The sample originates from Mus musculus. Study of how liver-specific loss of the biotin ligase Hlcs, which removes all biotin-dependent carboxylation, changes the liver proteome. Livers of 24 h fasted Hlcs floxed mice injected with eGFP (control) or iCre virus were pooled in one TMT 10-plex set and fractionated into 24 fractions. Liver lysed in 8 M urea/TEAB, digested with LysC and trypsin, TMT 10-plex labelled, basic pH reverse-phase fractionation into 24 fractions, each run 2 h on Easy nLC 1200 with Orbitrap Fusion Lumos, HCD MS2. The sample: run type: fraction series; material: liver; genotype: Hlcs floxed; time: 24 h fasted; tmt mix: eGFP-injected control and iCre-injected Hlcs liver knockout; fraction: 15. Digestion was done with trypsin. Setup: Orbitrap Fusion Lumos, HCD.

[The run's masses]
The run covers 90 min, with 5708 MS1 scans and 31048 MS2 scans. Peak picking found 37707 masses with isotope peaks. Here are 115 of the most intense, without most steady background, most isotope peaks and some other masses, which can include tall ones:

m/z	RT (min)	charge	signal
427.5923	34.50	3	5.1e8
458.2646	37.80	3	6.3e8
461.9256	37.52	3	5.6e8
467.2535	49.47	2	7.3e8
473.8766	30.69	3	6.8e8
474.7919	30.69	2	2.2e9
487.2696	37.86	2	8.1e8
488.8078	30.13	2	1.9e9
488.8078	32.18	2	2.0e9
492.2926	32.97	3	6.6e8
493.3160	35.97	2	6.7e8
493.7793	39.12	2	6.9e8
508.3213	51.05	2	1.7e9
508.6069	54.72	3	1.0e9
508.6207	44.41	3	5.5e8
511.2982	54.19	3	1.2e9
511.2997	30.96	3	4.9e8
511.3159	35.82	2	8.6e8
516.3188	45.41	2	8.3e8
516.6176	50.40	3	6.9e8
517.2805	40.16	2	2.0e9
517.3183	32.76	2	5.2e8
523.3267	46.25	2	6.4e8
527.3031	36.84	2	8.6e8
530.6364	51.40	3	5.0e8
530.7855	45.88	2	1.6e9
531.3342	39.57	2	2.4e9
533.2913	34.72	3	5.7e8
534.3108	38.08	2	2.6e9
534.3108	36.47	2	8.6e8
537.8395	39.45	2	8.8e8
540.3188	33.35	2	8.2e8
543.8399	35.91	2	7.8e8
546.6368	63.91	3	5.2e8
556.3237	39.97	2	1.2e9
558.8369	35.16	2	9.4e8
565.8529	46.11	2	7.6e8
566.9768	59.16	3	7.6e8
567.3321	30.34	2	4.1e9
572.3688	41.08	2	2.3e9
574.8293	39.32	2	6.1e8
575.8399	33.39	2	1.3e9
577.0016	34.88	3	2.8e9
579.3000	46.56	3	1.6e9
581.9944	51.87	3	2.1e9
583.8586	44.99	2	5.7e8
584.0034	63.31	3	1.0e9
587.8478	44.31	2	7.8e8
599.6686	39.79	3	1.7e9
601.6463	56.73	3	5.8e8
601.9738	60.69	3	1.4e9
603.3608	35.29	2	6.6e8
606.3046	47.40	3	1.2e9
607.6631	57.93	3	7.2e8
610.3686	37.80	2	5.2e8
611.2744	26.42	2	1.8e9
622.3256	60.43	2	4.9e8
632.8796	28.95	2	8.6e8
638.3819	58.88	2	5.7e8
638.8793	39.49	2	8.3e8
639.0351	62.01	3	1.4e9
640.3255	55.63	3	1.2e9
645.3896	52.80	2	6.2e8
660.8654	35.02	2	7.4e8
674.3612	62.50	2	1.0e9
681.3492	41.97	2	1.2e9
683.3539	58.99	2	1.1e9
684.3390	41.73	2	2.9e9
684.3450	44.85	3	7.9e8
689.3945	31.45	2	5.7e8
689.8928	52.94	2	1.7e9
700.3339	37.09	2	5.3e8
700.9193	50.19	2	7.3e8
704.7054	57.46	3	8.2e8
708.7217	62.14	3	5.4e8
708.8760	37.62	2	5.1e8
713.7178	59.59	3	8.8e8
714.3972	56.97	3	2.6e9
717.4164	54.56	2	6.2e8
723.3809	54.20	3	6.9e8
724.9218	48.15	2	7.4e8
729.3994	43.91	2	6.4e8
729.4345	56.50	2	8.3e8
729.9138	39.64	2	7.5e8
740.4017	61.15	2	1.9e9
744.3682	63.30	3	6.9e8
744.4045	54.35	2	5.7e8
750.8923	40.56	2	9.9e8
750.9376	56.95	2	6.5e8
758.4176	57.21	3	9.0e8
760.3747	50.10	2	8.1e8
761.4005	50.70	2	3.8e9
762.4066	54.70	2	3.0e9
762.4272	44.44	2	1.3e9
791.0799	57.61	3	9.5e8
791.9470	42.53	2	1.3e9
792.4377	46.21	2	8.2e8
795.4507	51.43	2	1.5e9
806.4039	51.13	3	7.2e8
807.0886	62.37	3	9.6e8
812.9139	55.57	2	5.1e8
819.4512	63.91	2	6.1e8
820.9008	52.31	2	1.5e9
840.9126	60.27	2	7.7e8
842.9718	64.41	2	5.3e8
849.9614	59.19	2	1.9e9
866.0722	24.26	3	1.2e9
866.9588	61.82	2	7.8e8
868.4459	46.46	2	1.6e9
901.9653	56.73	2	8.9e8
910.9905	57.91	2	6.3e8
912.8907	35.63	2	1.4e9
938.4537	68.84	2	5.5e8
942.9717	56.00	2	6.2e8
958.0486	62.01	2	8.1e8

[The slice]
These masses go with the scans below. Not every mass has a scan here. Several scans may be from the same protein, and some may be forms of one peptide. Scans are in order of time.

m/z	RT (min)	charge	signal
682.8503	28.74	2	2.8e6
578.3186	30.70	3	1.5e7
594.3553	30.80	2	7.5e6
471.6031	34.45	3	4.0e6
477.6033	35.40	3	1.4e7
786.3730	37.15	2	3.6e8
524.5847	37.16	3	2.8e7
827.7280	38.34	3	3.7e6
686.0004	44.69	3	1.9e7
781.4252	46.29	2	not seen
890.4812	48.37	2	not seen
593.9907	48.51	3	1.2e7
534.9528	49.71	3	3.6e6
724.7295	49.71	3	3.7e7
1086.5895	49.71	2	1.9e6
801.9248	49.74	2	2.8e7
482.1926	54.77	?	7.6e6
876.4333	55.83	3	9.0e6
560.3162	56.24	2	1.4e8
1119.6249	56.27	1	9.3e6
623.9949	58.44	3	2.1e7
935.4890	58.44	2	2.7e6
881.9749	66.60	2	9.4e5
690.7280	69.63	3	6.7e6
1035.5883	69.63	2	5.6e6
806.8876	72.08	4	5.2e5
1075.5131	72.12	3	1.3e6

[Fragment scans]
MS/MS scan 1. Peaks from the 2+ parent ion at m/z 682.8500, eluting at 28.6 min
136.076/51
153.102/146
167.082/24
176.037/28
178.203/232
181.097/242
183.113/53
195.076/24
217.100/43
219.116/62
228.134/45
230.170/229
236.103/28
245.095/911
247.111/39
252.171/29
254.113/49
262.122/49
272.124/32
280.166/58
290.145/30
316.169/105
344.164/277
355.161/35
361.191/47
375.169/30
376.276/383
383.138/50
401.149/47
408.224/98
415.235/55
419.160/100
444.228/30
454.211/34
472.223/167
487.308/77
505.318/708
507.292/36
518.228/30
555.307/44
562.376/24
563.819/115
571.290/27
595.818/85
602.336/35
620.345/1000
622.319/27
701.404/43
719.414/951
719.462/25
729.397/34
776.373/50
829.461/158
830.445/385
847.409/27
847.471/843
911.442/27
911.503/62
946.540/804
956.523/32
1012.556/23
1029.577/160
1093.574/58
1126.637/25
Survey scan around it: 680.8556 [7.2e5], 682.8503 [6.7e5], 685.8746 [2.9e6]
Fragment annotation: y3 (620.345), y4 (719.414), PM[Oxidation] internal (245.095), y5 (847.471), y6 (946.540), y2 (505.318), y5-NH3 (830.445), y1 (376.276), PM[Oxidation]V internal (344.164), intact tag (230.170), PM[Oxidation]VQ internal (472.223), y7-CH4SO (1029.577), y5-H2O (829.461), y8-CH4SO^2 (563.819), b4 (419.160), y8^2 (595.818), y2-H2O (487.308), M[Oxidation]V-CO internal (219.116), y7 (1093.574), y5-H2O^2 (415.235), b3-H2O (254.113), b4-H2O (401.149), VQ internal (228.134), PM[Oxidation]-CO internal (217.100), y4-H2O (701.404), M[Oxidation]V internal (247.111), y3-H2O (602.336), b4-CH4SO (355.161), b3 (272.124), b5 (518.228), M[Oxidation]VQ internal (375.169), PM[Oxidation]VQV internal (571.290), y8-CH4SO (1126.637)
Top candidate: SSPM[Oxidation]VQVDEK[TMT6plex]
Confidence: very high, 99%
Also possible: nothing close
Protein: La-related protein 4 (Larp4, Q8BWW4)

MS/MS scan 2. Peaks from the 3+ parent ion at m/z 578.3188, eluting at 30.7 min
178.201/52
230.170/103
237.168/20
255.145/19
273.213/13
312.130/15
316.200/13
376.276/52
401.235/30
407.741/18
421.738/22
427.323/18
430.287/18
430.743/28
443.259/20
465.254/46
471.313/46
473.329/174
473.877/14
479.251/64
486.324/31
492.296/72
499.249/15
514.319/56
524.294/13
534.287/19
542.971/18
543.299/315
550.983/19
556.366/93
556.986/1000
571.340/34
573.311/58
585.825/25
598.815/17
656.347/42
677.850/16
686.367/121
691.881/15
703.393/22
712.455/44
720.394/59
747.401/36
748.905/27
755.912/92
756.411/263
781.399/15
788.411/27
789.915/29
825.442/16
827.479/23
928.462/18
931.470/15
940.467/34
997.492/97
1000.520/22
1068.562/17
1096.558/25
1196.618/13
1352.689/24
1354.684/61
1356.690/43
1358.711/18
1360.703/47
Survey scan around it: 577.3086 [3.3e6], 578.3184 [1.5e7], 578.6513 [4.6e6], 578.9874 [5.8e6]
Fragment annotation: precursor-CH4SO^3 (556.986), y2 (473.329), b6 (686.367), intact tag (230.170), b9-NH3 (997.492), y3-CH4SO (556.366), y7-CH4SO^2 (492.296), b8^2 (479.251), b4 (514.319), y1 (376.276), y5-CH4SO (712.455), b8-NH3 (940.467), b5 (571.340), a4 (486.324), b3 (401.235), b10-NH3 (1096.558), y6-CH4SO (827.479), b7^2 (421.738), y2^2 (237.168), b7-NH3 (825.442), b9-NH3^2 (499.249), y7^2 (524.294), b11-CH4SO (1196.618)
Top candidate: [TMT6plex]-GGGIGDRDGVM[Oxidation]PK[TMT6plex]
Confidence: very high, 99%
Also possible: nothing close
Protein: 5-aminolevulinate synthase, non-specific, mitochondrial (Alas1, Q8VC19)

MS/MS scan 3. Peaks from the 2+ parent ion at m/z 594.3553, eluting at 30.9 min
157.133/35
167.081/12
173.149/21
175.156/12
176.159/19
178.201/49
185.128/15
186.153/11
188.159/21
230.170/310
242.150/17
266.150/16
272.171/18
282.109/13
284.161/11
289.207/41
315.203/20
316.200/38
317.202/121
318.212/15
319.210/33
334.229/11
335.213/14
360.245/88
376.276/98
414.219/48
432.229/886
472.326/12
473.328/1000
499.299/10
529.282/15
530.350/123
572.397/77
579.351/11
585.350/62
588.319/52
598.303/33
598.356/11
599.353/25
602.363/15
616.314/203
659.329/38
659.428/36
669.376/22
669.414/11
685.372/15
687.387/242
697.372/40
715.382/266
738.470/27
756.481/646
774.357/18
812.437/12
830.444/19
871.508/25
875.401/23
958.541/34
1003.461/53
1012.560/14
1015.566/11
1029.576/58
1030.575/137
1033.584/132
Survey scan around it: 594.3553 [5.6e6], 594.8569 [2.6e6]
Fragment annotation: y2 (473.328), b2 (432.229), y5 (756.481), intact tag (230.170), b5 (715.382), a5 (687.387), b4 (616.314), b1 (317.202), y1 (376.276), y3 (572.397), precursor-H2O^2 (585.350), a4 (588.319), b2-H2O (414.219), a1 (289.207), b5-H2O (697.372), y4 (659.428), b4-H2O (598.303), y5-H2O (738.470), y6 (871.508), PSV-H2O internal (266.150), b3 (529.282), b6 (812.437), PSV internal (284.161)
Top candidate: [TMT6plex]-SDPSVPK[TMT6plex]
Confidence: very high, 99%
Also possible: nothing close
Protein: 5-aminolevulinate synthase, non-specific, mitochondrial (Alas1, Q8VC19)

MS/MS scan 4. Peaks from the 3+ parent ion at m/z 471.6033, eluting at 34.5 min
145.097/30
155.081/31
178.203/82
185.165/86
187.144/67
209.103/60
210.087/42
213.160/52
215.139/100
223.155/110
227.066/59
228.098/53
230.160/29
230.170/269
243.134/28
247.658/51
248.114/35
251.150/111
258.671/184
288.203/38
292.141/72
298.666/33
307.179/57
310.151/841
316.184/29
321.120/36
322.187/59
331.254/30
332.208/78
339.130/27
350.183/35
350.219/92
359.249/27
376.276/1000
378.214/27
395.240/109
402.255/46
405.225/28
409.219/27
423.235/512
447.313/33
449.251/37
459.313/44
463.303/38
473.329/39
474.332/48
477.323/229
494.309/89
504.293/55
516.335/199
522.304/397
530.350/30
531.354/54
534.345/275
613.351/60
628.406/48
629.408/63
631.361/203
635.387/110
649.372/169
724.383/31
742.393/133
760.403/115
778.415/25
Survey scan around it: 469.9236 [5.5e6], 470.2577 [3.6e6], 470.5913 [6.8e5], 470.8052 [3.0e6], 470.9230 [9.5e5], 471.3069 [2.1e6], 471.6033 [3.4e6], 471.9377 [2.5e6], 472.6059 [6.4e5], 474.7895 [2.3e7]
Fragment annotation: none
Top candidate: not identified

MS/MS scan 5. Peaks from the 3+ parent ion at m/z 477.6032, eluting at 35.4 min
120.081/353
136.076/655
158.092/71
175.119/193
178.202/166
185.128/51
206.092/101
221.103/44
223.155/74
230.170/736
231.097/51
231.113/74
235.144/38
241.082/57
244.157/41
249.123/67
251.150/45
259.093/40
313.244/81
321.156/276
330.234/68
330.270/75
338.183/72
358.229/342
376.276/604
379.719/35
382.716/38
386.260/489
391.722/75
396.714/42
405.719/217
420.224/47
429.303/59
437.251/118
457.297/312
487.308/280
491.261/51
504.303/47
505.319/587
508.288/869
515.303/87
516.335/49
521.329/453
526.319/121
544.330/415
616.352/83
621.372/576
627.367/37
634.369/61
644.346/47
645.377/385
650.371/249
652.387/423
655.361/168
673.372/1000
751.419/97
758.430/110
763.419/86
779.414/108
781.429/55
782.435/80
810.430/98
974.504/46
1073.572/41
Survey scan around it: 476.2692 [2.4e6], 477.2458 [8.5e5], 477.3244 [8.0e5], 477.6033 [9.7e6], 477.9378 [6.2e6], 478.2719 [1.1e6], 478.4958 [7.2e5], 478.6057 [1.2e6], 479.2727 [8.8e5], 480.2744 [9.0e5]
Fragment annotation: b4 (673.372), y4 (508.288), intact tag (230.170), Imm-Y (136.076), y5 (621.372), b3 (544.330), a4 (645.377), b1 (358.229), b2 (457.297), y2-NH3 (321.156), b5^2 (405.719), y1 (175.119), b4-H2O (655.361), b3-H2O (526.319), y3 (437.251), y6 (758.430), b5 (810.430), a5 (782.435), HI-CO internal (223.155), y2 (338.183), y1-NH3 (158.092), a1 (330.234), a2 (429.303), y4-NH3 (491.261), IA internal (185.128), a3 (516.335), y3-NH3 (420.224), y8 (974.504), HI internal (251.150), b5-H2O^2 (396.714), y9 (1073.572), y6^2 (379.719)
Top candidate: [TMT6plex]-QVSEHIAVYR
Confidence: very high, 99%
Also possible: nothing close
Protein: Selenoprotein P (Selenop, P70274)

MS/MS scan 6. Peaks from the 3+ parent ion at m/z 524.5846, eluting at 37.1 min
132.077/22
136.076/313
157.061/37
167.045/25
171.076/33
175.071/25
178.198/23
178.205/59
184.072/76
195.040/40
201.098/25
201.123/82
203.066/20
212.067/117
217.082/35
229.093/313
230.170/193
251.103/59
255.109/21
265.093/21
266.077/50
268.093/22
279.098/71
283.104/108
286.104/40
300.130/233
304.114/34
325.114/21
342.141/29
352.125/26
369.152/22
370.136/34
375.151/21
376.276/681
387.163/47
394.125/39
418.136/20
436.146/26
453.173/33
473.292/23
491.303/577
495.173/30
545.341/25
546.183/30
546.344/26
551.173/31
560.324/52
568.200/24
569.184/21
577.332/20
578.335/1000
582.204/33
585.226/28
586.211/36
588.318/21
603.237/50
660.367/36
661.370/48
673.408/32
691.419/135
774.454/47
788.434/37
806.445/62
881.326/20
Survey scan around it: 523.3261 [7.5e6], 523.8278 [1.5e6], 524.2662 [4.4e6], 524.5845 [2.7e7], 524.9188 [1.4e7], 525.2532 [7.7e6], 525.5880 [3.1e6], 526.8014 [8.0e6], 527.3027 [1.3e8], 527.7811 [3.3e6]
Fragment annotation: y3 (578.335), y1 (376.276), y2 (491.303), Imm-Y (136.076), b2 (229.093), b3 (300.130), intact tag (230.170), y4 (691.419), b2-NH3 (212.067), b3-NH3 (283.104), LS internal (201.123), DY internal (279.098), y5 (806.445), DY-CO internal (251.103), y3-H2O (560.324), b6 (603.237), b4 (387.163), STD-H2O internal (286.104), DYD internal (394.125), y5-H2O (788.434), b6-NH3 (586.211), TD internal (217.082), STD internal (304.114), b4-NH3 (370.136), y4-H2O (673.408), TDYD internal (495.173), b6-H2O (585.226), a2 (201.098), SD-CO internal (175.071), y2-H2O (473.292), b4-H2O (369.152), ASTD internal (375.151), SD internal (203.066), b8 (881.326)
Top candidate: NNASTDYDLSDK[TMT6plex]
Confidence: very high, 99%
Also possible: nothing close
Protein: Large ribosomal subunit protein uL3 (Rpl3, P27659)

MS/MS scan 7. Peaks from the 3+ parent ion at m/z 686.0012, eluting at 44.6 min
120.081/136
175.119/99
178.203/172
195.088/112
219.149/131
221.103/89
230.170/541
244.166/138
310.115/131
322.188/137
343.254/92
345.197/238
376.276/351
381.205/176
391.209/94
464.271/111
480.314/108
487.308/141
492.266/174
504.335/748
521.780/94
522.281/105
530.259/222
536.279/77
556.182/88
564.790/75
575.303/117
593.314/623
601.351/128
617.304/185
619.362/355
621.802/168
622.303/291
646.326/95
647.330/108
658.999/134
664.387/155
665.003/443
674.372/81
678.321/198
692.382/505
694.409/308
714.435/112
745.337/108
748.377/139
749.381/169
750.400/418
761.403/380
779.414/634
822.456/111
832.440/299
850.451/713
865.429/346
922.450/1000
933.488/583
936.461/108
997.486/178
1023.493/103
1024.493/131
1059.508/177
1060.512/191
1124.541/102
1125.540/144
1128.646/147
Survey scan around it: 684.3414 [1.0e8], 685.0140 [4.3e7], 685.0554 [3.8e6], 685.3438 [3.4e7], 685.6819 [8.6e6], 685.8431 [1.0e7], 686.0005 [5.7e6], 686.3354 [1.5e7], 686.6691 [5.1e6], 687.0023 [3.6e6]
Fragment annotation: y6 (922.450), y2 (504.335), b6 (850.451), b5 (779.414), b3 (593.314), b7-CH4SO (933.488), intact tag (230.170), b4 (692.382), y4 (750.400), b5-H2O (761.403), y3 (619.362), y1 (376.276), y5 (865.429), b6-H2O (832.440), b1 (345.197), y7^2 (530.259), y7 M+1 (1060.512), b7 (997.486), y7 (1059.508), b2 (492.266), a4 (664.387), y2-NH3 (487.308), Imm-F (120.081), HGD internal (310.115), y3-H2O (601.351), b3-H2O (575.303), HG internal (195.088), a2 (464.271), a6 (822.456), b4-H2O (674.372)
Top candidate: [TMT6plex]-DFTVSAM[Oxidation]HGDMDQK[TMT6plex]
Confidence: very high, 99%
Also possible: nothing close
Protein: Eukaryotic initiation factor 4A-I (Eif4a1, P60843)

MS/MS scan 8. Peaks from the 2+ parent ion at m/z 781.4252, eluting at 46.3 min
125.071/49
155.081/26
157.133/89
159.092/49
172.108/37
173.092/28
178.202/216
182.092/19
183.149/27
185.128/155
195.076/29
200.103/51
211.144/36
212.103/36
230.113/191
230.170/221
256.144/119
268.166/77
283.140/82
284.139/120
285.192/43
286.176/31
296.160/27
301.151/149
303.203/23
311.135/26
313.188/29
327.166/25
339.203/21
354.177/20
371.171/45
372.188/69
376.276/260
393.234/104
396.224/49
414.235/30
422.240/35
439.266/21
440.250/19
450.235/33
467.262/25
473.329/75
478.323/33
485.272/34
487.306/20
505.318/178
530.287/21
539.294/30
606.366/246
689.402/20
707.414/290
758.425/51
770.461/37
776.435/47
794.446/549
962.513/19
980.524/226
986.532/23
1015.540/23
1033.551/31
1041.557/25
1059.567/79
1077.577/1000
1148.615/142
Fragment annotation: y7 (1077.577), y5 (794.446), y4 (707.414), y1 (376.276), y3 (606.366), y6 (980.524), intact tag (230.170), TQ internal (230.113), y2 (505.318), b2 (185.128), ATQ internal (301.151), y8 (1148.615), PW internal (284.139), PW-CO internal (256.144), a2 (157.133), ATQ-H2O internal (283.140), y7-H2O (1059.567), b3-H2O (268.166), ATQA internal (372.188), QA internal (200.103), Imm-W (159.092), b4-H2O (396.224), y5-H2O (776.435), PWS internal (371.171), QA-CO internal (172.108), TQ-H2O internal (212.103), b5 (485.272), b3 (286.176), b4 (414.235), y7^2 (539.294), AT internal (173.092), AT-H2O internal (155.081), b5-H2O (467.262), y7-H2O^2 (530.287), y2-H2O (487.306), y4-H2O (689.402), y6-H2O (962.513)
Top candidate: LATQAPWSTTEK[TMT6plex]
Confidence: very high, 99%
Also possible: nothing close
Protein: Intersectin-1 (Itsn1, Q9Z0R4)

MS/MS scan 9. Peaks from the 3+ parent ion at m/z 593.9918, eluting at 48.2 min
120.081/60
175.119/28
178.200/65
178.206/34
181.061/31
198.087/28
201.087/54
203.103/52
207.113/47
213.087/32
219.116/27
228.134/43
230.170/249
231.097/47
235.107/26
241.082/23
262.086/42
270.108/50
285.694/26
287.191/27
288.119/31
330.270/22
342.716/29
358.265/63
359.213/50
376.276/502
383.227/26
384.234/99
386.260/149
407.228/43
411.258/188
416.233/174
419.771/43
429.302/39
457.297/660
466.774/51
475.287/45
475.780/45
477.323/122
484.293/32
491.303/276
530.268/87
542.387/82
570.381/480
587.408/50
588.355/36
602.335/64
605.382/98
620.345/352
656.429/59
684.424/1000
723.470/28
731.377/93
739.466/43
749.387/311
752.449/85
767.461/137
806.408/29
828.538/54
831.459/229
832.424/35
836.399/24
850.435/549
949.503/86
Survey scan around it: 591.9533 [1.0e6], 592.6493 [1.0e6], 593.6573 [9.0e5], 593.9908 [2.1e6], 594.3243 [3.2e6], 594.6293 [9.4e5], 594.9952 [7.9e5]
Fragment annotation: b5 (684.424), b3 (457.297), y5 (850.435), y1 (376.276), b4 (570.381), y3 (620.345), y4 (749.387), y2 (491.303), intact tag (230.170), b6 (831.459), b2 (386.260), b6-CH4SO (767.461), y4-H2O (731.377), y6 (949.503), a4 (542.387), y3-H2O (602.335), a2 (358.265), a5 (656.429), TE-CO internal (203.103), TE internal (231.097), IN internal (228.134), NM[Oxidation] internal (262.086), a3 (429.302), y5-H2O (832.424), TE-H2O internal (213.087), b1 (287.191)
Top candidate: [TMT6plex]-GVAINM[Oxidation]VTEEDK[TMT6plex]
Confidence: very high, 99%
Also possible: nothing close
Protein: Eukaryotic initiation factor 4A-I (Eif4a1, P60843)

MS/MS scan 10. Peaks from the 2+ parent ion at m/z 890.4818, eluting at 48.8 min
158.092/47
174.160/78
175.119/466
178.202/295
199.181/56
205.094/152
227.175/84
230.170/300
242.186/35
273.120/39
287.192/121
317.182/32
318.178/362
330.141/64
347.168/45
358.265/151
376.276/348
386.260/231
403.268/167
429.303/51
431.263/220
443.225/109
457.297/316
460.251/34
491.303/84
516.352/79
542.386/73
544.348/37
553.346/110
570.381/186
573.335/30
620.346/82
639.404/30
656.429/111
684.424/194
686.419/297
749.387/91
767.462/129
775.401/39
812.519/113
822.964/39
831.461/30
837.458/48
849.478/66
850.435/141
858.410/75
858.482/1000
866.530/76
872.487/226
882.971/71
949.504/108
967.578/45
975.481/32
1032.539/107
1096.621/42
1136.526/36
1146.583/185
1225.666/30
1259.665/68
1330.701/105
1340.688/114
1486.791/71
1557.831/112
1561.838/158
Same neutral mass as scan 9, in a different charge state. Shared peaks include that scan's b5, b6, y1, y2, y3, y4, y5 and y6.
Fragment annotation: precursor-CH4SO^2 (858.482), y1 (376.276), b3 (457.297), intact tag (230.170), b2 (386.260), b5 (684.424), b4 (570.381), y8-CH4SO (1146.583), a2 (358.265), y5 (850.435), b6-CH4SO (767.462), b1 (287.192), b11-CH4SO (1340.688), a5 (656.429), y6 (949.504), y7-CH4SO (1032.539), y10-CH4SO (1330.701), y4 (749.387), y2 (491.303), y3 (620.346), b7-CH4SO (866.530), a4 (542.386), y9-CH4SO (1259.665), a3 (429.303), b8-CH4SO (967.578), b9-CH4SO (1096.621), b10-CH4SO (1225.666), b6 (831.461)
Top candidate: [TMT6plex]-GVAINM[Oxidation]VTEEDK[TMT6plex]
Confidence: very high, 99%
Also possible: nothing close
Protein: Eukaryotic initiation factor 4A-I (Eif4a1, P60843)

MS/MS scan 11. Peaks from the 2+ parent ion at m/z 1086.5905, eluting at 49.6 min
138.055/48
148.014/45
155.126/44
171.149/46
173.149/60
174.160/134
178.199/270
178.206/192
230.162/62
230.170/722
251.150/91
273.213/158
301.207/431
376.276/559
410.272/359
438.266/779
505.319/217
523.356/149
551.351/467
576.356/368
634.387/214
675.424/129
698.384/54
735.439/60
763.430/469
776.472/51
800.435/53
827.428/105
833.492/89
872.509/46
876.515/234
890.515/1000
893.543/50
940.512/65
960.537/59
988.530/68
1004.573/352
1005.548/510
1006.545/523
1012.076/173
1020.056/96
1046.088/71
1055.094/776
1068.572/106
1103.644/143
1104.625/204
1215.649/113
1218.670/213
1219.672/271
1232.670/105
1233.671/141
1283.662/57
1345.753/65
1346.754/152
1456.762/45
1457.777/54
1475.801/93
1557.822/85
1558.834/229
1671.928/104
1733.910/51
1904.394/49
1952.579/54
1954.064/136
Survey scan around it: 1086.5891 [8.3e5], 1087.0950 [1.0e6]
Fragment annotation: y7 (890.515), b2 (438.266), intact tag (230.170), y1 (376.276), y8 M+1 (1006.545), y8 (1005.548), b5-CH4SO (763.430), b3 (551.351), b1 (301.207), y3 (576.356), a2 (410.272), b7-CH4SO (1004.573), b9-CH4SO M+1 (1219.672), b6-CH4SO (876.515), y2 (505.319), b4-CH4SO (634.387), b9-CH4SO (1218.670), a1 (273.213), a3 (523.356), b8-CH4SO (1103.644), y10 M+1 (1233.671), y4 (675.424), y10-NH3 (1215.649), b7 (1068.572), y10 (1232.670), b5 (827.428), HL internal (251.150), y6 (833.492), b6 (940.512), y11 (1345.753), b4 (698.384), y12-NH3 (1457.777), y5 (776.472), y7-H2O (872.509)
Top candidate: [TMT6plex]-AHLM[Oxidation]EIQVN[Deamidated]GGTVAEK[TMT6plex]
Confidence: very high, 99%
Also possible: nothing close
Protein: Large ribosomal subunit protein uL3 (Rpl3, P27659)

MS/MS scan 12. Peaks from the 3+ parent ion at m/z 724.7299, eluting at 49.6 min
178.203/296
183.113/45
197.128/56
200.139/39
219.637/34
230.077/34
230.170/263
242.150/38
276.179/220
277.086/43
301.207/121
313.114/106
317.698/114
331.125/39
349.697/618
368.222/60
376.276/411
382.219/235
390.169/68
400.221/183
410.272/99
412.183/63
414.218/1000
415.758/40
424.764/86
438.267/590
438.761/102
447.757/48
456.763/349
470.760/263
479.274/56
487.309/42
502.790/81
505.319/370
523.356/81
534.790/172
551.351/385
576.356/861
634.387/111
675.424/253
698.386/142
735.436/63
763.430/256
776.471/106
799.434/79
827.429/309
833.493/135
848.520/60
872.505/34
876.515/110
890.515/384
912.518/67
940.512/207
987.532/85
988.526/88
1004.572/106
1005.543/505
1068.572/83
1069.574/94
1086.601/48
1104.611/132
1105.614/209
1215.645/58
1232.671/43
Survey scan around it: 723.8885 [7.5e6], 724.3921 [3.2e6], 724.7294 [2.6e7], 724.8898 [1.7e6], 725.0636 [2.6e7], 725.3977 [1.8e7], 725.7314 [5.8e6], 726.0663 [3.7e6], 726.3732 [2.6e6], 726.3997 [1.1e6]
The same neutral mass as scan 11, at another charge and at about the same time. The peaks in common include scan 11's y2, y3, y4, y5, y6, y7, y8 and y10.
Fragment annotation: b5^2 (414.218), y3 (576.356), b4^2 (349.697), b2 (438.267), y8 (1005.543), y1 (376.276), b3 (551.351), y7 (890.515), y2 (505.319), b5 (827.429), intact tag (230.170), b6^2 (470.760), b5-CH4SO (763.430), y4 (675.424), b3^2 (276.179), b6 (940.512), b7^2 (534.790), b4 (698.386), y6 (833.493), y9 (1104.611), b1 (301.207), b4-CH4SO (634.387), b6-CH4SO (876.515), b7-CH4SO (1004.572), y5 (776.471), a2 (410.272), b7 M+1 (1069.574), y8-H2O (987.532), b7 (1068.572), a3 (523.356), a5 (799.434), LM[Oxidation]E internal (390.169), a6 (912.518), y10-NH3 (1215.645), y9-H2O (1086.601), M[Oxidation]E internal (277.086), y10 (1232.671), y2-H2O (487.309), N[Deamidated]GGT internal (331.125), IQ internal (242.150), b2^2 (219.637), N[Deamidated]GG internal (230.077), y7-H2O (872.505)
Top candidate: [TMT6plex]-AHLM[Oxidation]EIQVN[Deamidated]GGTVAEK[TMT6plex]
Confidence: very high, 99%
Also possible: nothing close
Protein: Large ribosomal subunit protein uL3 (Rpl3, P27659)

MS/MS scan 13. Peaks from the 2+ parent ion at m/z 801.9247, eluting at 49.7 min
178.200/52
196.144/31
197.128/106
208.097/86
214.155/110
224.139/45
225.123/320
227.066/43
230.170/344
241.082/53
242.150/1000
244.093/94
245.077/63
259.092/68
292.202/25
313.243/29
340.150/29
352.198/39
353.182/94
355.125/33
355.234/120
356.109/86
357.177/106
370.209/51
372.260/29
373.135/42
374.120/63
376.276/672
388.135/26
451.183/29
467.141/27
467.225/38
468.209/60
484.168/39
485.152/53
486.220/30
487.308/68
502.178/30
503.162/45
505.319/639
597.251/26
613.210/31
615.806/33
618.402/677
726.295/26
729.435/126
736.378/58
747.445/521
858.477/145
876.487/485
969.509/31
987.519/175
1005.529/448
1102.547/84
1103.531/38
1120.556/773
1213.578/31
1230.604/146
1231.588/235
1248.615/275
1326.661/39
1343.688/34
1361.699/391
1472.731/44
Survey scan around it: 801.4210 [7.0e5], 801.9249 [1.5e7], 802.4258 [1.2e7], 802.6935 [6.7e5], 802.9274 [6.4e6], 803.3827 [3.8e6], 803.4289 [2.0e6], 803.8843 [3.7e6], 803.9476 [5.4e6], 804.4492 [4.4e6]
Fragment annotation: b2 (242.150), y7 (1120.556), y3 (618.402), y1 (376.276), y2 (505.319), y4 (747.445), y5 (876.487), y6 (1005.529), y9 (1361.699), intact tag (230.170), b2-NH3 (225.123), y8 (1248.615), y8-NH3 (1231.588), y6-H2O (987.519), y8-H2O (1230.604), y5-H2O (858.477), y4-H2O (729.435), b3 (355.234), a2 (214.155), LQD internal (357.177), QD internal (244.093), DEE-H2O internal (356.109), y7-H2O (1102.547), EE internal (259.092), y2-H2O (487.308), DE internal (245.077), DEE internal (374.120), y10-H2O^2 (736.378), EE-H2O internal (241.082), QLQ internal (370.209), DEEE internal (503.162), b2-H2O (224.139), y10-NH3 (1472.731), DE-H2O internal (227.066), QDE internal (373.135), y7-NH3 (1103.531), y9-H2O (1343.688), y8-H2O^2 (615.806), QDE-H2O internal (355.125), QDEE internal (502.178), LQDE internal (486.220), EEE internal (388.135)
Top candidate: IQLQDEEELEK[TMT6plex]
Confidence: very high, 99%
Also possible: nothing close
Protein: Cytochrome P450 4A12A (Cyp4a12a, Q91WL5)

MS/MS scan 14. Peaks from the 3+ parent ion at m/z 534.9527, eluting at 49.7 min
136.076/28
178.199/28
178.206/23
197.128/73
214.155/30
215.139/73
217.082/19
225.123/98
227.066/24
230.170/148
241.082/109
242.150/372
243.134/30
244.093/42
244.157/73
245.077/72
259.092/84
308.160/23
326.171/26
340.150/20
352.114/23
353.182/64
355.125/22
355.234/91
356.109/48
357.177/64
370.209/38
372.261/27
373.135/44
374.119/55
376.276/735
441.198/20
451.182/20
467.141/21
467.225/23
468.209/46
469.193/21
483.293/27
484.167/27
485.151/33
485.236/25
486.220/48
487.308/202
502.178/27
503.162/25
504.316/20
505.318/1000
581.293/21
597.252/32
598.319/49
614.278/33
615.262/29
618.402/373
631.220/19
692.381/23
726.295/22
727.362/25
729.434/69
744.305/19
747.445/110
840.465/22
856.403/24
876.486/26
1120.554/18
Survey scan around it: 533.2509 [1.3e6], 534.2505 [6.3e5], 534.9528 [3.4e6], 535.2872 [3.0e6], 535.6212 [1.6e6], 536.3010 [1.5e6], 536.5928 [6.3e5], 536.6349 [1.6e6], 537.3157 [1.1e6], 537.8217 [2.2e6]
The same neutral mass as scan 13, at another charge and at about the same time. Recurring here: that scan's b2, b3, y1, y2, y3, y4, y5 and y7.
Fragment annotation: y2 (505.318), y1 (376.276), y3 (618.402), b2 (242.150), y2-H2O (487.308), intact tag (230.170), y4 (747.445), EE-H2O internal (241.082), b2-NH3 (225.123), b3 (355.234), EE internal (259.092), y2-H2O^2 (244.157), EL-CO internal (215.139), DE internal (245.077), y4-H2O (729.434), LQD internal (357.177), DEE internal (374.119), b5 (598.319), DEE-H2O internal (356.109), LQDE internal (486.220), QDE internal (373.135), QD internal (244.093), QLQ internal (370.209), a2 (214.155), EL internal (243.134), QDEE internal (502.178), b4 (483.293), y5 (876.486), QLQD internal (485.236), b6 (727.362), DEEE internal (503.162), b7 (856.403), DE-H2O internal (227.066), QDE-H2O internal (355.125), b5-NH3 (581.293), DE-CO internal (217.082), y7 (1120.554)
Top candidate: IQLQDEEELEK[TMT6plex]
Confidence: very high, 99%
Also possible: nothing close
Protein: Cytochrome P450 4A12A (Cyp4a12a, Q91WL5)

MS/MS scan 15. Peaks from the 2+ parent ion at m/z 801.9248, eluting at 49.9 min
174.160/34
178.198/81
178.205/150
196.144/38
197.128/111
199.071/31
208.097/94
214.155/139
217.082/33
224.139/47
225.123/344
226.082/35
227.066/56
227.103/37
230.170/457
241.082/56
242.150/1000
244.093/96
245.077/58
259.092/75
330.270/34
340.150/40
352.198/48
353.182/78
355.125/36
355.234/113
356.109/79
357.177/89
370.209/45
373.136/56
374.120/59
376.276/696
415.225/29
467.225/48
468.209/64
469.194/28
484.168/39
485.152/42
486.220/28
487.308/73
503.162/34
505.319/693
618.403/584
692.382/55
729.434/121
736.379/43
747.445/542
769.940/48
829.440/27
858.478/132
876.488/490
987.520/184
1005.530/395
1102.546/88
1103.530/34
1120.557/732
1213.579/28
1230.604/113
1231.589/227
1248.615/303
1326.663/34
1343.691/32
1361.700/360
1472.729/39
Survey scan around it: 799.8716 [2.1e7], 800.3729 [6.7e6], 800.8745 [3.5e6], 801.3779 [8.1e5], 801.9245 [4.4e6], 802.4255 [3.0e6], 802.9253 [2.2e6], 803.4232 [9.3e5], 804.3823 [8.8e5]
The same precursor as scan 13 and at about the same time. Shared peaks include that scan's y2, y3, y4, y5, y6, y7, y8 and y9.
Fragment annotation: b2 (242.150), y7 (1120.557), y1 (376.276), y2 (505.319), y3 (618.403), y4 (747.445), y5 (876.488), intact tag (230.170), y6 (1005.530), y9 (1361.700), b2-NH3 (225.123), y8 (1248.615), y8-NH3 (1231.589), y6-H2O (987.520), a2 (214.155), y5-H2O (858.478), y4-H2O (729.434), y8-H2O (1230.604), b3 (355.234), QD internal (244.093), LQD internal (357.177), y7-H2O (1102.546), DEE-H2O internal (356.109), EE internal (259.092), y2-H2O (487.308), DEE internal (374.120), DE internal (245.077), DE-H2O internal (227.066), QDE internal (373.136), EE-H2O internal (241.082), b2-H2O (224.139), QLQ internal (370.209), y10-H2O^2 (736.379), y10-NH3 (1472.729), QDE-H2O internal (355.125), y7-NH3 (1103.530), DEEE internal (503.162), DE-CO internal (217.082), y9-H2O (1343.691), LQDE internal (486.220)
Top candidate: IQLQDEEELEK[TMT6plex]
Confidence: very high, 99%
Also possible: nothing close
Protein: Cytochrome P450 4A12A (Cyp4a12a, Q91WL5)

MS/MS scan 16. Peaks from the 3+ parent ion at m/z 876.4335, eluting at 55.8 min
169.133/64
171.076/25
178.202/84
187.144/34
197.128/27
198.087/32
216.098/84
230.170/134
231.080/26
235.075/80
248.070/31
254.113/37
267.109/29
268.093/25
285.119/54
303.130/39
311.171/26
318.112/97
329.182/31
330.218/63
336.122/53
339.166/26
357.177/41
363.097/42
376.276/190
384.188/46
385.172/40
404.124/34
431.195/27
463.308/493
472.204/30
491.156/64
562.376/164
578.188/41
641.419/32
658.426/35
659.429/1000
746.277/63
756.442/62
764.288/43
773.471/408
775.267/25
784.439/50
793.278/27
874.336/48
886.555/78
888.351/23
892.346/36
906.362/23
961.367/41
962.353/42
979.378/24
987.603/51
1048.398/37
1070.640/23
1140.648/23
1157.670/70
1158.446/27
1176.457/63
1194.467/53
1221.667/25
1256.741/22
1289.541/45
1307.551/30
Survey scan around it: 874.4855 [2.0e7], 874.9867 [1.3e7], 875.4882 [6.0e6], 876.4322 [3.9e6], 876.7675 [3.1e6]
Fragment annotation: y4 (659.429), y2 (463.308), y5 (773.471), y1 (376.276), y3 (562.376), intact tag (230.170), SM[Oxidation]T-H2O internal (318.112), b2 (216.098), SM[Oxidation] internal (235.075), y6 (886.555), y9-CH4SO (1157.670), PV-CO internal (169.133), SC[Carbamidomethyl]DQ internal (491.156), y4^2 (330.218), b11-H2O (1176.457), b7-H2O (746.277), y5-NH3 (756.442), b3-H2O (285.119), b11 (1194.467), SM[Oxidation]T internal (336.122), y7 (987.603), b8-H2O (874.336), b4-H2O (384.188), b12-H2O (1289.541), b7 (764.288), SC[Carbamidomethyl]D internal (363.097), b9-NH3 (962.353), b9-H2O (961.367), b4-NH3 (385.172), b3 (303.130), b10-H2O (1048.398), b8 (892.346), C[Carbamidomethyl]DQ internal (404.124), y4-H2O (641.419), b2-H2O (198.087), SC[Carbamidomethyl] internal (248.070), SQL internal (329.182), b5-NH3 (472.204), b12 (1307.551), PV internal (197.128), NPV internal (311.171), y9 (1221.667), b9 (979.378), y8-CH4SO (1070.640), y10-CH4SO (1256.741)
Top candidate: QSSVSC[Carbamidomethyl]DQSSQLVSM[Oxidation]TLNPVSK[TMT6plex]
Confidence: very high, 99%
Also possible: nothing close
Protein: Polymeric immunoglobulin receptor (Pigr, O70570)

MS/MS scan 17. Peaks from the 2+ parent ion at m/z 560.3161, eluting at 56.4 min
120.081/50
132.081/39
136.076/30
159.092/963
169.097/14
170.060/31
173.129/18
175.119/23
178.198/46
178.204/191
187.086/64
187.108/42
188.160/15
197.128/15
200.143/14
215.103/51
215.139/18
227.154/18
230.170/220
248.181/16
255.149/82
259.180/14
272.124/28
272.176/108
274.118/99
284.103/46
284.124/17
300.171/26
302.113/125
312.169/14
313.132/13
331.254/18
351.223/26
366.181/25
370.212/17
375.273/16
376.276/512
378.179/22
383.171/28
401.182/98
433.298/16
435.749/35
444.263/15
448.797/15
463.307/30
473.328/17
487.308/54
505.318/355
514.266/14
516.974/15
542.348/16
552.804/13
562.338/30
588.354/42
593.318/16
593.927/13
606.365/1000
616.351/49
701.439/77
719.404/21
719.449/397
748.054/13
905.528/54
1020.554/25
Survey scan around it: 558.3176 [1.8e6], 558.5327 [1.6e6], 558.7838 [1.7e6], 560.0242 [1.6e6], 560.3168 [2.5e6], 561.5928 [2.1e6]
Fragment annotation: y3 (606.365), Imm-W (159.092), y1 (376.276), y4 (719.449), y2 (505.318), intact tag (230.170), DW internal (302.113), WL-CO internal (272.176), DW-CO internal (274.118), b3 (401.182), y4-H2O (701.439), y5 (905.528), y2-H2O (487.308), b2 (215.103), a2 (187.108), y3-H2O (588.354), b3-H2O (383.171), y4-H2O^2 (351.223), WL internal (300.171), y6 (1020.554), LT internal (215.139), y5-H2O^2 (444.263), LT-H2O internal (197.128), b4 (514.266)
Top candidate: VDWLTEK[TMT6plex]
Confidence: very high, 99%
Also possible: nothing close
Protein: Eukaryotic initiation factor 4A-I (Eif4a1, P60843) (or a close relative)

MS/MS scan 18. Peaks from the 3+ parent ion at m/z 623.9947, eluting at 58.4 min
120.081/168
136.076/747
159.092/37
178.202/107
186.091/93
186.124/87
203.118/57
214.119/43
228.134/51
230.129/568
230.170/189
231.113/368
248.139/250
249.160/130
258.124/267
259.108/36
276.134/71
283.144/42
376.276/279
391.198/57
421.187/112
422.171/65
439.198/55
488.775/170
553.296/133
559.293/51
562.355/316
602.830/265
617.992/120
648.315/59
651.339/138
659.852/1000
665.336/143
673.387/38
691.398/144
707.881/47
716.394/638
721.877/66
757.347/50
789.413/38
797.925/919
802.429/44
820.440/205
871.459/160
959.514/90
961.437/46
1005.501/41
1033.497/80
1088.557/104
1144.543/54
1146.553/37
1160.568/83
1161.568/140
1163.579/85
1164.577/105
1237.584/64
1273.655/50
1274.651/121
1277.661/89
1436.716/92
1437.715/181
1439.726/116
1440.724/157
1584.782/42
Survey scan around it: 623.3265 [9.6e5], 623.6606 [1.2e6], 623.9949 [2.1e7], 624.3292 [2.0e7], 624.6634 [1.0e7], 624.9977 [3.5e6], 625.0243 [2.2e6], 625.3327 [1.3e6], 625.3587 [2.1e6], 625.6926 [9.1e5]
Fragment annotation: y8^2 (659.852), y10^2 (797.925), Imm-Y (136.076), y9^2 (716.394), y2 (562.355), y1 (376.276), b2-H2O (258.124), y7^2 (602.830), a2 (248.139), y4 (820.440), intact tag (230.170), y5^2 (488.775), Imm-F (120.081), y11^2 (871.459), y3 (691.398), b9-H2O (1161.568), y8-NH3^2 (651.339), y6^2 (553.296), precursor-H2O^3 (617.992), b3-H2O (421.187), y6-NH3 (1088.557), y5-NH3 (959.514), NV-CO internal (186.124), b2 (276.134), b3-NH3 (422.171), b5-H2O (648.315), YIN internal (391.198), b3 (439.198), IN internal (228.134), y9-NH3^2 (707.881), y4-H2O (802.429), NV internal (214.119), y3-H2O (673.387), y10-NH3^2 (789.413), Imm-W (159.092), b2-NH3 (259.108)
Top candidate: QFYINVEREEWK[TMT6plex]
Confidence: very high, 99%
Also possible: nothing close
Protein: Eukaryotic initiation factor 4A-I (Eif4a1, P60843) (or a close relative)

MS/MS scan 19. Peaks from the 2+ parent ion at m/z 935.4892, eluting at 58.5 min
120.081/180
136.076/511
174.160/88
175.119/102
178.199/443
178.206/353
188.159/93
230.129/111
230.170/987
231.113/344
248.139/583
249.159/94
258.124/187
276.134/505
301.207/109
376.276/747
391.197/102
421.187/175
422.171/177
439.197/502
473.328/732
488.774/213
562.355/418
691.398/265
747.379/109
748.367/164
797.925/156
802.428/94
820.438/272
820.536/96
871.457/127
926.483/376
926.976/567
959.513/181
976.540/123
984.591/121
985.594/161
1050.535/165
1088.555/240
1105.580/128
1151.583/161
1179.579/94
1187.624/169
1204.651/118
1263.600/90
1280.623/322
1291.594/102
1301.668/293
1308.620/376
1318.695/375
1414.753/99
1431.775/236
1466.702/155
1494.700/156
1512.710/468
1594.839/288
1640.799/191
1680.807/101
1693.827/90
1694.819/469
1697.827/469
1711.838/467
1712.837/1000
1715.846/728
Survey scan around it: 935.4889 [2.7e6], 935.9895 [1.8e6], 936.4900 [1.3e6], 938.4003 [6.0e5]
The same neutral mass as scan 18, at another charge and at about the same time. Shared peaks include scan 18's b2, b3, y1, y2, y3, y4, y10^2 and y11^2.
Fragment annotation: intact tag (230.170), y1 (376.276), a2 (248.139), precursor-NH3^2 (926.976), Imm-Y (136.076), b2 (276.134), b3 (439.197), y2 (562.355), precursor-H2O^2 (926.483), b10 (1308.620), y8 (1318.695), a10 (1280.623), y8-NH3 (1301.668), y10 (1594.839), y4 (820.438), y3 (691.398), y6-NH3 (1088.555), y9 (1431.775), b2-H2O (258.124), y5-NH3 (959.513), Imm-F (120.081), b3-NH3 (422.171), b3-H2O (421.187), y7-NH3 (1187.624), b8 (1050.535), b6-NH3 (748.367), a9 (1151.583), y10^2 (797.925), b11 (1494.700), a11 (1466.702), y6 (1105.580), y11^2 (871.457), y5 (976.540), y7 (1204.651), b6-H2O (747.379), YIN internal (391.197), b10-NH3 (1291.594), y9-NH3 (1414.753), y4-H2O (802.428), b9 (1179.579)
Top candidate: QFYINVEREEWK[TMT6plex]
Confidence: very high, 99%
Also possible: nothing close
Protein: Eukaryotic initiation factor 4A-I (Eif4a1, P60843) (or a close relative)

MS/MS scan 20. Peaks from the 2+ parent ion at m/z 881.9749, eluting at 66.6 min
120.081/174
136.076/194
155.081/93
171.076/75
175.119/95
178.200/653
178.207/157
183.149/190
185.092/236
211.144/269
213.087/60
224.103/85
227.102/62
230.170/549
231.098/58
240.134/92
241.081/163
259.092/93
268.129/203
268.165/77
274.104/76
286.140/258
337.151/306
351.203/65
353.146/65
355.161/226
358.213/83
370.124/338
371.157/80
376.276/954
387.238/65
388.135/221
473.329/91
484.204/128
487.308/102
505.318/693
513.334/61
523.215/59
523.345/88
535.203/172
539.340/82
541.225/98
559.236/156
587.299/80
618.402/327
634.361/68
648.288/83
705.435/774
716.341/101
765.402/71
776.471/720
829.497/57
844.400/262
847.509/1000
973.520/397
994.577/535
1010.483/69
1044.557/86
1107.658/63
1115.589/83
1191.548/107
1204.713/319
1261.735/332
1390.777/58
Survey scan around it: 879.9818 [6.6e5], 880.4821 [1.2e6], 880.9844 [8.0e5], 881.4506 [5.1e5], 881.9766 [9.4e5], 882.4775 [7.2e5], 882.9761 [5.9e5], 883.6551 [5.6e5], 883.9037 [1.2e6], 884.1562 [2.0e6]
Fragment annotation: y6 (847.509), y1 (376.276), y4 (705.435), y5 (776.471), y2 (505.318), intact tag (230.170), y7 (994.577), y10 (1261.735), y3 (618.402), y9 (1204.713), PL internal (211.144), b3 (286.140), b2 (185.092), b4-H2O (355.161), b3-H2O (268.129), PL-CO internal (183.149), Imm-F (120.081), b6 (559.236), b5-H2O (484.204), y2-H2O (487.308), b6-H2O (541.225), GP internal (155.081), PLF internal (358.213), SEGP internal (371.157), GPL internal (268.165), SEG internal (274.104), y8 (1107.658), y11 (1390.777), y6-H2O (829.497)
Top candidate: [Acetyl]-AATSEGPLFAASIEK[TMT6plex]
Confidence: very high, 99%
Also possible: nothing close
Protein: Zinc finger C3HC-type protein 1 (Zc3hc1, Q80YV2)

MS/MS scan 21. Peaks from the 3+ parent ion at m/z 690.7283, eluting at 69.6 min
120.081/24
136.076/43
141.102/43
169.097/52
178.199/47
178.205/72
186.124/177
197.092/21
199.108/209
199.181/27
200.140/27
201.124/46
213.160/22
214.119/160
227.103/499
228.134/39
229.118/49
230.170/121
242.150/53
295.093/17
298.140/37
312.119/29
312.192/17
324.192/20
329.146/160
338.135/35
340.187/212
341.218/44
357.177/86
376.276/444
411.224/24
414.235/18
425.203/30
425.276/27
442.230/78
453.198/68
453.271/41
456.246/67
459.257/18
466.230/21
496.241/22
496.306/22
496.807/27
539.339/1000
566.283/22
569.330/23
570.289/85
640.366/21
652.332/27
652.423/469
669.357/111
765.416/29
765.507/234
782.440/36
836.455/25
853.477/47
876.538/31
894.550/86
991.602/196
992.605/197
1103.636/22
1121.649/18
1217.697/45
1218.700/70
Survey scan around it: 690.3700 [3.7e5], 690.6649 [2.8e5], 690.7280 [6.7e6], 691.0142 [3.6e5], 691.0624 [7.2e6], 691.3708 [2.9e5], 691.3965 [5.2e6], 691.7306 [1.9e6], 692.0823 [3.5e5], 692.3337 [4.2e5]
Fragment annotation: y2 (539.339), PE internal (227.103), y3 (652.423), y1 (376.276), y4 (765.507), PEL internal (340.187), PE-CO internal (199.108), y6 M+1 (992.605), y6 (991.602), a2 (186.124), b2 (214.119), b3 (329.146), intact tag (230.170), b6 (669.357), DLQ internal (357.177), y5 (894.550), b5 (570.289), b4 (442.230), PEPE internal (453.198), VDLQ internal (456.246), LQ internal (242.150), AP internal (169.097), DL internal (229.118), b8 (853.477), DL-CO internal (201.124), y8 (1217.697), LQV internal (341.218), Imm-Y (136.076), AP-CO internal (141.102), PELL internal (453.271), QV internal (228.134), APE internal (298.140), b7 (782.440), y5-H2O (876.538), b4-NH3 (425.203), b3-NH3 (312.119), b7-NH3 (765.416), y6^2 M+1 (496.807), b6-NH3 (652.332), QV-CO internal (200.140), b8-NH3 (836.455), LAPE internal (411.224), PEPEL internal (566.283), VL internal (213.160), y6^2 (496.306), b2-NH3 (197.092), a4 (414.235)
Top candidate: NVDLQVLAPEPELLYK[TMT6plex]
Confidence: very high, 99%
Also possible: nothing close
Protein: Polymeric immunoglobulin receptor (Pigr, O70570)

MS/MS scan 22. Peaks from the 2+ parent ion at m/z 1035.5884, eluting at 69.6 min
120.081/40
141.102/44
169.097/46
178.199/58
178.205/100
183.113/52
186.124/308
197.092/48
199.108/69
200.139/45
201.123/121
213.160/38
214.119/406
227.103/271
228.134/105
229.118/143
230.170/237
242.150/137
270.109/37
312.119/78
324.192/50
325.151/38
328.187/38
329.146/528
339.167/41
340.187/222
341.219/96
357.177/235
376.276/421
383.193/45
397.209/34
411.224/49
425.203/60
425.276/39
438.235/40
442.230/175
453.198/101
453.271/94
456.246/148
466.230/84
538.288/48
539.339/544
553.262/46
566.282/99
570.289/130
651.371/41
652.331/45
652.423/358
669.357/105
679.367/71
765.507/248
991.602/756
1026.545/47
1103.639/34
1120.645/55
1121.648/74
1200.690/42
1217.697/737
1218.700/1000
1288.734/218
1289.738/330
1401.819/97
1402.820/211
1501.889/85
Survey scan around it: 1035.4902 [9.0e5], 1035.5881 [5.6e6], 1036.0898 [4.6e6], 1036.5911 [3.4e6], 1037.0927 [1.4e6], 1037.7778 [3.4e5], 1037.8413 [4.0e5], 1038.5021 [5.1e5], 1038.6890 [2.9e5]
Same neutral mass as scan 21, at another charge and at about the same time. The peaks in common include scan 21's b5, b6, y1, y2, y3, y4, y6 and y8.
Fragment annotation: y8 M+1 (1218.700), y6 (991.602), y8 (1217.697), y2 (539.339), b3 (329.146), y1 (376.276), b2 (214.119), y3 (652.423), y9 M+1 (1289.738), a2 (186.124), PE internal (227.103), y4 (765.507), intact tag (230.170), DLQ internal (357.177), PEL internal (340.187), y9 (1288.734), b4 (442.230), VDLQ internal (456.246), DL internal (229.118), LQ internal (242.150), b5 (570.289), DL-CO internal (201.123), b6 (669.357), QV internal (228.134), PEPE internal (453.198), PEPEL internal (566.282), y10 (1401.819), LQV internal (341.219), PELL internal (453.271), b3-NH3 (312.119), y7 M+1 (1121.648), PEPELL internal (679.367), PE-CO internal (199.108), b4-NH3 (425.203), y7 (1120.645), LAPE internal (411.224), b2-NH3 (197.092), b5-NH3 (553.262), AP internal (169.097), QV-CO internal (200.139), b6-NH3 (652.331), AP-CO internal (141.102), VDL internal (328.187), VL internal (213.160)
Top candidate: NVDLQVLAPEPELLYK[TMT6plex]
Confidence: very high, 99%
Also possible: nothing close
Protein: Polymeric immunoglobulin receptor (Pigr, O70570)

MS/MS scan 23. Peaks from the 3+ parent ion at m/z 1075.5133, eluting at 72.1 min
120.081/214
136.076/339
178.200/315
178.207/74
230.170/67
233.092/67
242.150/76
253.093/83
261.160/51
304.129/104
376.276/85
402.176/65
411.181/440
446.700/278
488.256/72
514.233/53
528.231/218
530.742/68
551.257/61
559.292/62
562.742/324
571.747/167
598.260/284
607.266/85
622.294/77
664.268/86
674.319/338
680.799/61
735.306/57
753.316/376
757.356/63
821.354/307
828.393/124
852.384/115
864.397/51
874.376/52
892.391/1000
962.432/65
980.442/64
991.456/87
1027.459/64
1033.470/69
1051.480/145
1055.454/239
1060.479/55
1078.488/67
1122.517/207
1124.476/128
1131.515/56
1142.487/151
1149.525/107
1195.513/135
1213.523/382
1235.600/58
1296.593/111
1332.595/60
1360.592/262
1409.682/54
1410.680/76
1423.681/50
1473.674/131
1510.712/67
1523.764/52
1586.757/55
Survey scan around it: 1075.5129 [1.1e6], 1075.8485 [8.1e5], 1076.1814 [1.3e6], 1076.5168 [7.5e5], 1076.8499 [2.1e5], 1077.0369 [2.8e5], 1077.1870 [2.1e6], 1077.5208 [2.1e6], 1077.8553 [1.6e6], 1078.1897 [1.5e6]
Fragment annotation: b6 (892.391), b9 (1213.523), y7 (753.316), Imm-Y (136.076), b4 (674.319), b5 (821.354), b10 (1360.592), b7 (1055.454), Imm-F (120.081), y11 (1122.517), b8 (1142.487), y10 (1051.480), b9-H2O (1195.513), b11 (1473.674), b8-H2O (1124.476), b6-CH4SO (828.393), y8 (852.384), b10-CH4SO (1296.593), b9-CH4SO (1149.525), b7-CH4SO (991.456), HD internal (253.093), LQ internal (242.150), b11-CH4SO M+1 (1410.680), b2 (488.256), y10-H2O (1033.470), b8-CH4SO (1078.488), y15 (1510.712), intact tag (230.170), y9-H2O (962.432), a7 (1027.459), y9 (980.442), b5-CH4SO (757.356), b3 (559.292), a10 (1332.595), y12 (1235.600), y7-H2O (735.306), b12 (1586.757), b11-CH4SO (1409.682), b6-H2O (874.376), FL internal (261.160), a6 (864.397), y14 (1423.681)
Top candidate: [TMT6plex]-EEADM[Oxidation]AYSAFLLQSSTIAAQVHDGPQEA
Confidence: very high, 99%
Also possible: nothing close
Protein: Polymeric immunoglobulin receptor (Pigr, O70570)

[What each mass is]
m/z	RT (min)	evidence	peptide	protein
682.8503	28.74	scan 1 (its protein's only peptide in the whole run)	SSPM[Oxidation]VQVDEK[TMT6plex]	Larp4 (rests on one peptide)
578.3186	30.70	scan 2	[TMT6plex]-GGGIGDRDGVM[Oxidation]PK[TMT6plex]	Alas1
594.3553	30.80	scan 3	[TMT6plex]-SDPSVPK[TMT6plex]	Alas1
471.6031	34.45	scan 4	unassigned	-
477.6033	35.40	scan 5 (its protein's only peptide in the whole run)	[TMT6plex]-QVSEHIAVYR	Selenop (rests on one peptide)
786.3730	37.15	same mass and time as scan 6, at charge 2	NNASTDYDLSDK[TMT6plex]	Rpl3
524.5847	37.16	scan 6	NNASTDYDLSDK[TMT6plex]	Rpl3
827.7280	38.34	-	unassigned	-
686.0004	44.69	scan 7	[TMT6plex]-DFTVSAM[Oxidation]HGDMDQK[TMT6plex]	Eif4a1
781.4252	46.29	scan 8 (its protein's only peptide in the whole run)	LATQAPWSTTEK[TMT6plex]	Itsn1 (rests on one peptide)
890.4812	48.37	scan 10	[TMT6plex]-GVAINM[Oxidation]VTEEDK[TMT6plex]	Eif4a1
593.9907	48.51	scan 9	[TMT6plex]-GVAINM[Oxidation]VTEEDK[TMT6plex]	Eif4a1
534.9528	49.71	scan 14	IQLQDEEELEK[TMT6plex]	Cyp4a12a
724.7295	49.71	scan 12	[TMT6plex]-AHLM[Oxidation]EIQVN[Deamidated]GGTVAEK[TMT6plex]	Rpl3
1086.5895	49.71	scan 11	[TMT6plex]-AHLM[Oxidation]EIQVN[Deamidated]GGTVAEK[TMT6plex]	Rpl3
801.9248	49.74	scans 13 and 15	IQLQDEEELEK[TMT6plex]	Cyp4a12a
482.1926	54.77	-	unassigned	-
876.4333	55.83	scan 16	QSSVSC[Carbamidomethyl]DQSSQLVSM[Oxidation]TLNPVSK[TMT6plex]	Pigr
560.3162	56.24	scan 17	VDWLTEK[TMT6plex]	Eif4a1 (or a close relative)
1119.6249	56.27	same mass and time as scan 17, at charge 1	VDWLTEK[TMT6plex]	Eif4a1 (or a close relative)
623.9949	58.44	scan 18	QFYINVEREEWK[TMT6plex]	Eif4a1 (or a close relative)
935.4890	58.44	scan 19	QFYINVEREEWK[TMT6plex]	Eif4a1 (or a close relative)
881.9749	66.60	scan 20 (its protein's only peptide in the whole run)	[Acetyl]-AATSEGPLFAASIEK[TMT6plex]	Zc3hc1 (rests on one peptide)
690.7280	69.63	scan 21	NVDLQVLAPEPELLYK[TMT6plex]	Pigr
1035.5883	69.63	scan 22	NVDLQVLAPEPELLYK[TMT6plex]	Pigr
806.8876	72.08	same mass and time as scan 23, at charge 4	[TMT6plex]-EEADM[Oxidation]AYSAFLLQSSTIAAQVHDGPQEA	Pigr
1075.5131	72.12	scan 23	[TMT6plex]-EEADM[Oxidation]AYSAFLLQSSTIAAQVHDGPQEA	Pigr

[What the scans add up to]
- Scans 2 and 3: 2 peptides of 5-aminolevulinate synthase, non-specific, mitochondrial (Alas1, Q8VC19). These scans cover residues 373-379 and 425-437 of its 642 residues.
- Scans 6, 11 and 12: 2 peptides of Large ribosomal subunit protein uL3 (Rpl3, P27659). These scans cover residues 178-193 and 301-312 of its 403 residues.
- Scans 7, 9, 10, 17, 18 and 19: 4 peptides of Eukaryotic initiation factor 4A-I (Eif4a1, P60843). These scans cover residues 248-259, 285-291, 296-309 and 370-381 of its 406 residues. 2 of the peptides could also come from a close relative.
- Scans 16, 21, 22 and 23: 3 peptides of Polymeric immunoglobulin receptor (Pigr, O70570). These scans cover residues 232-247, 517-538 and 744-771 of its 771 residues.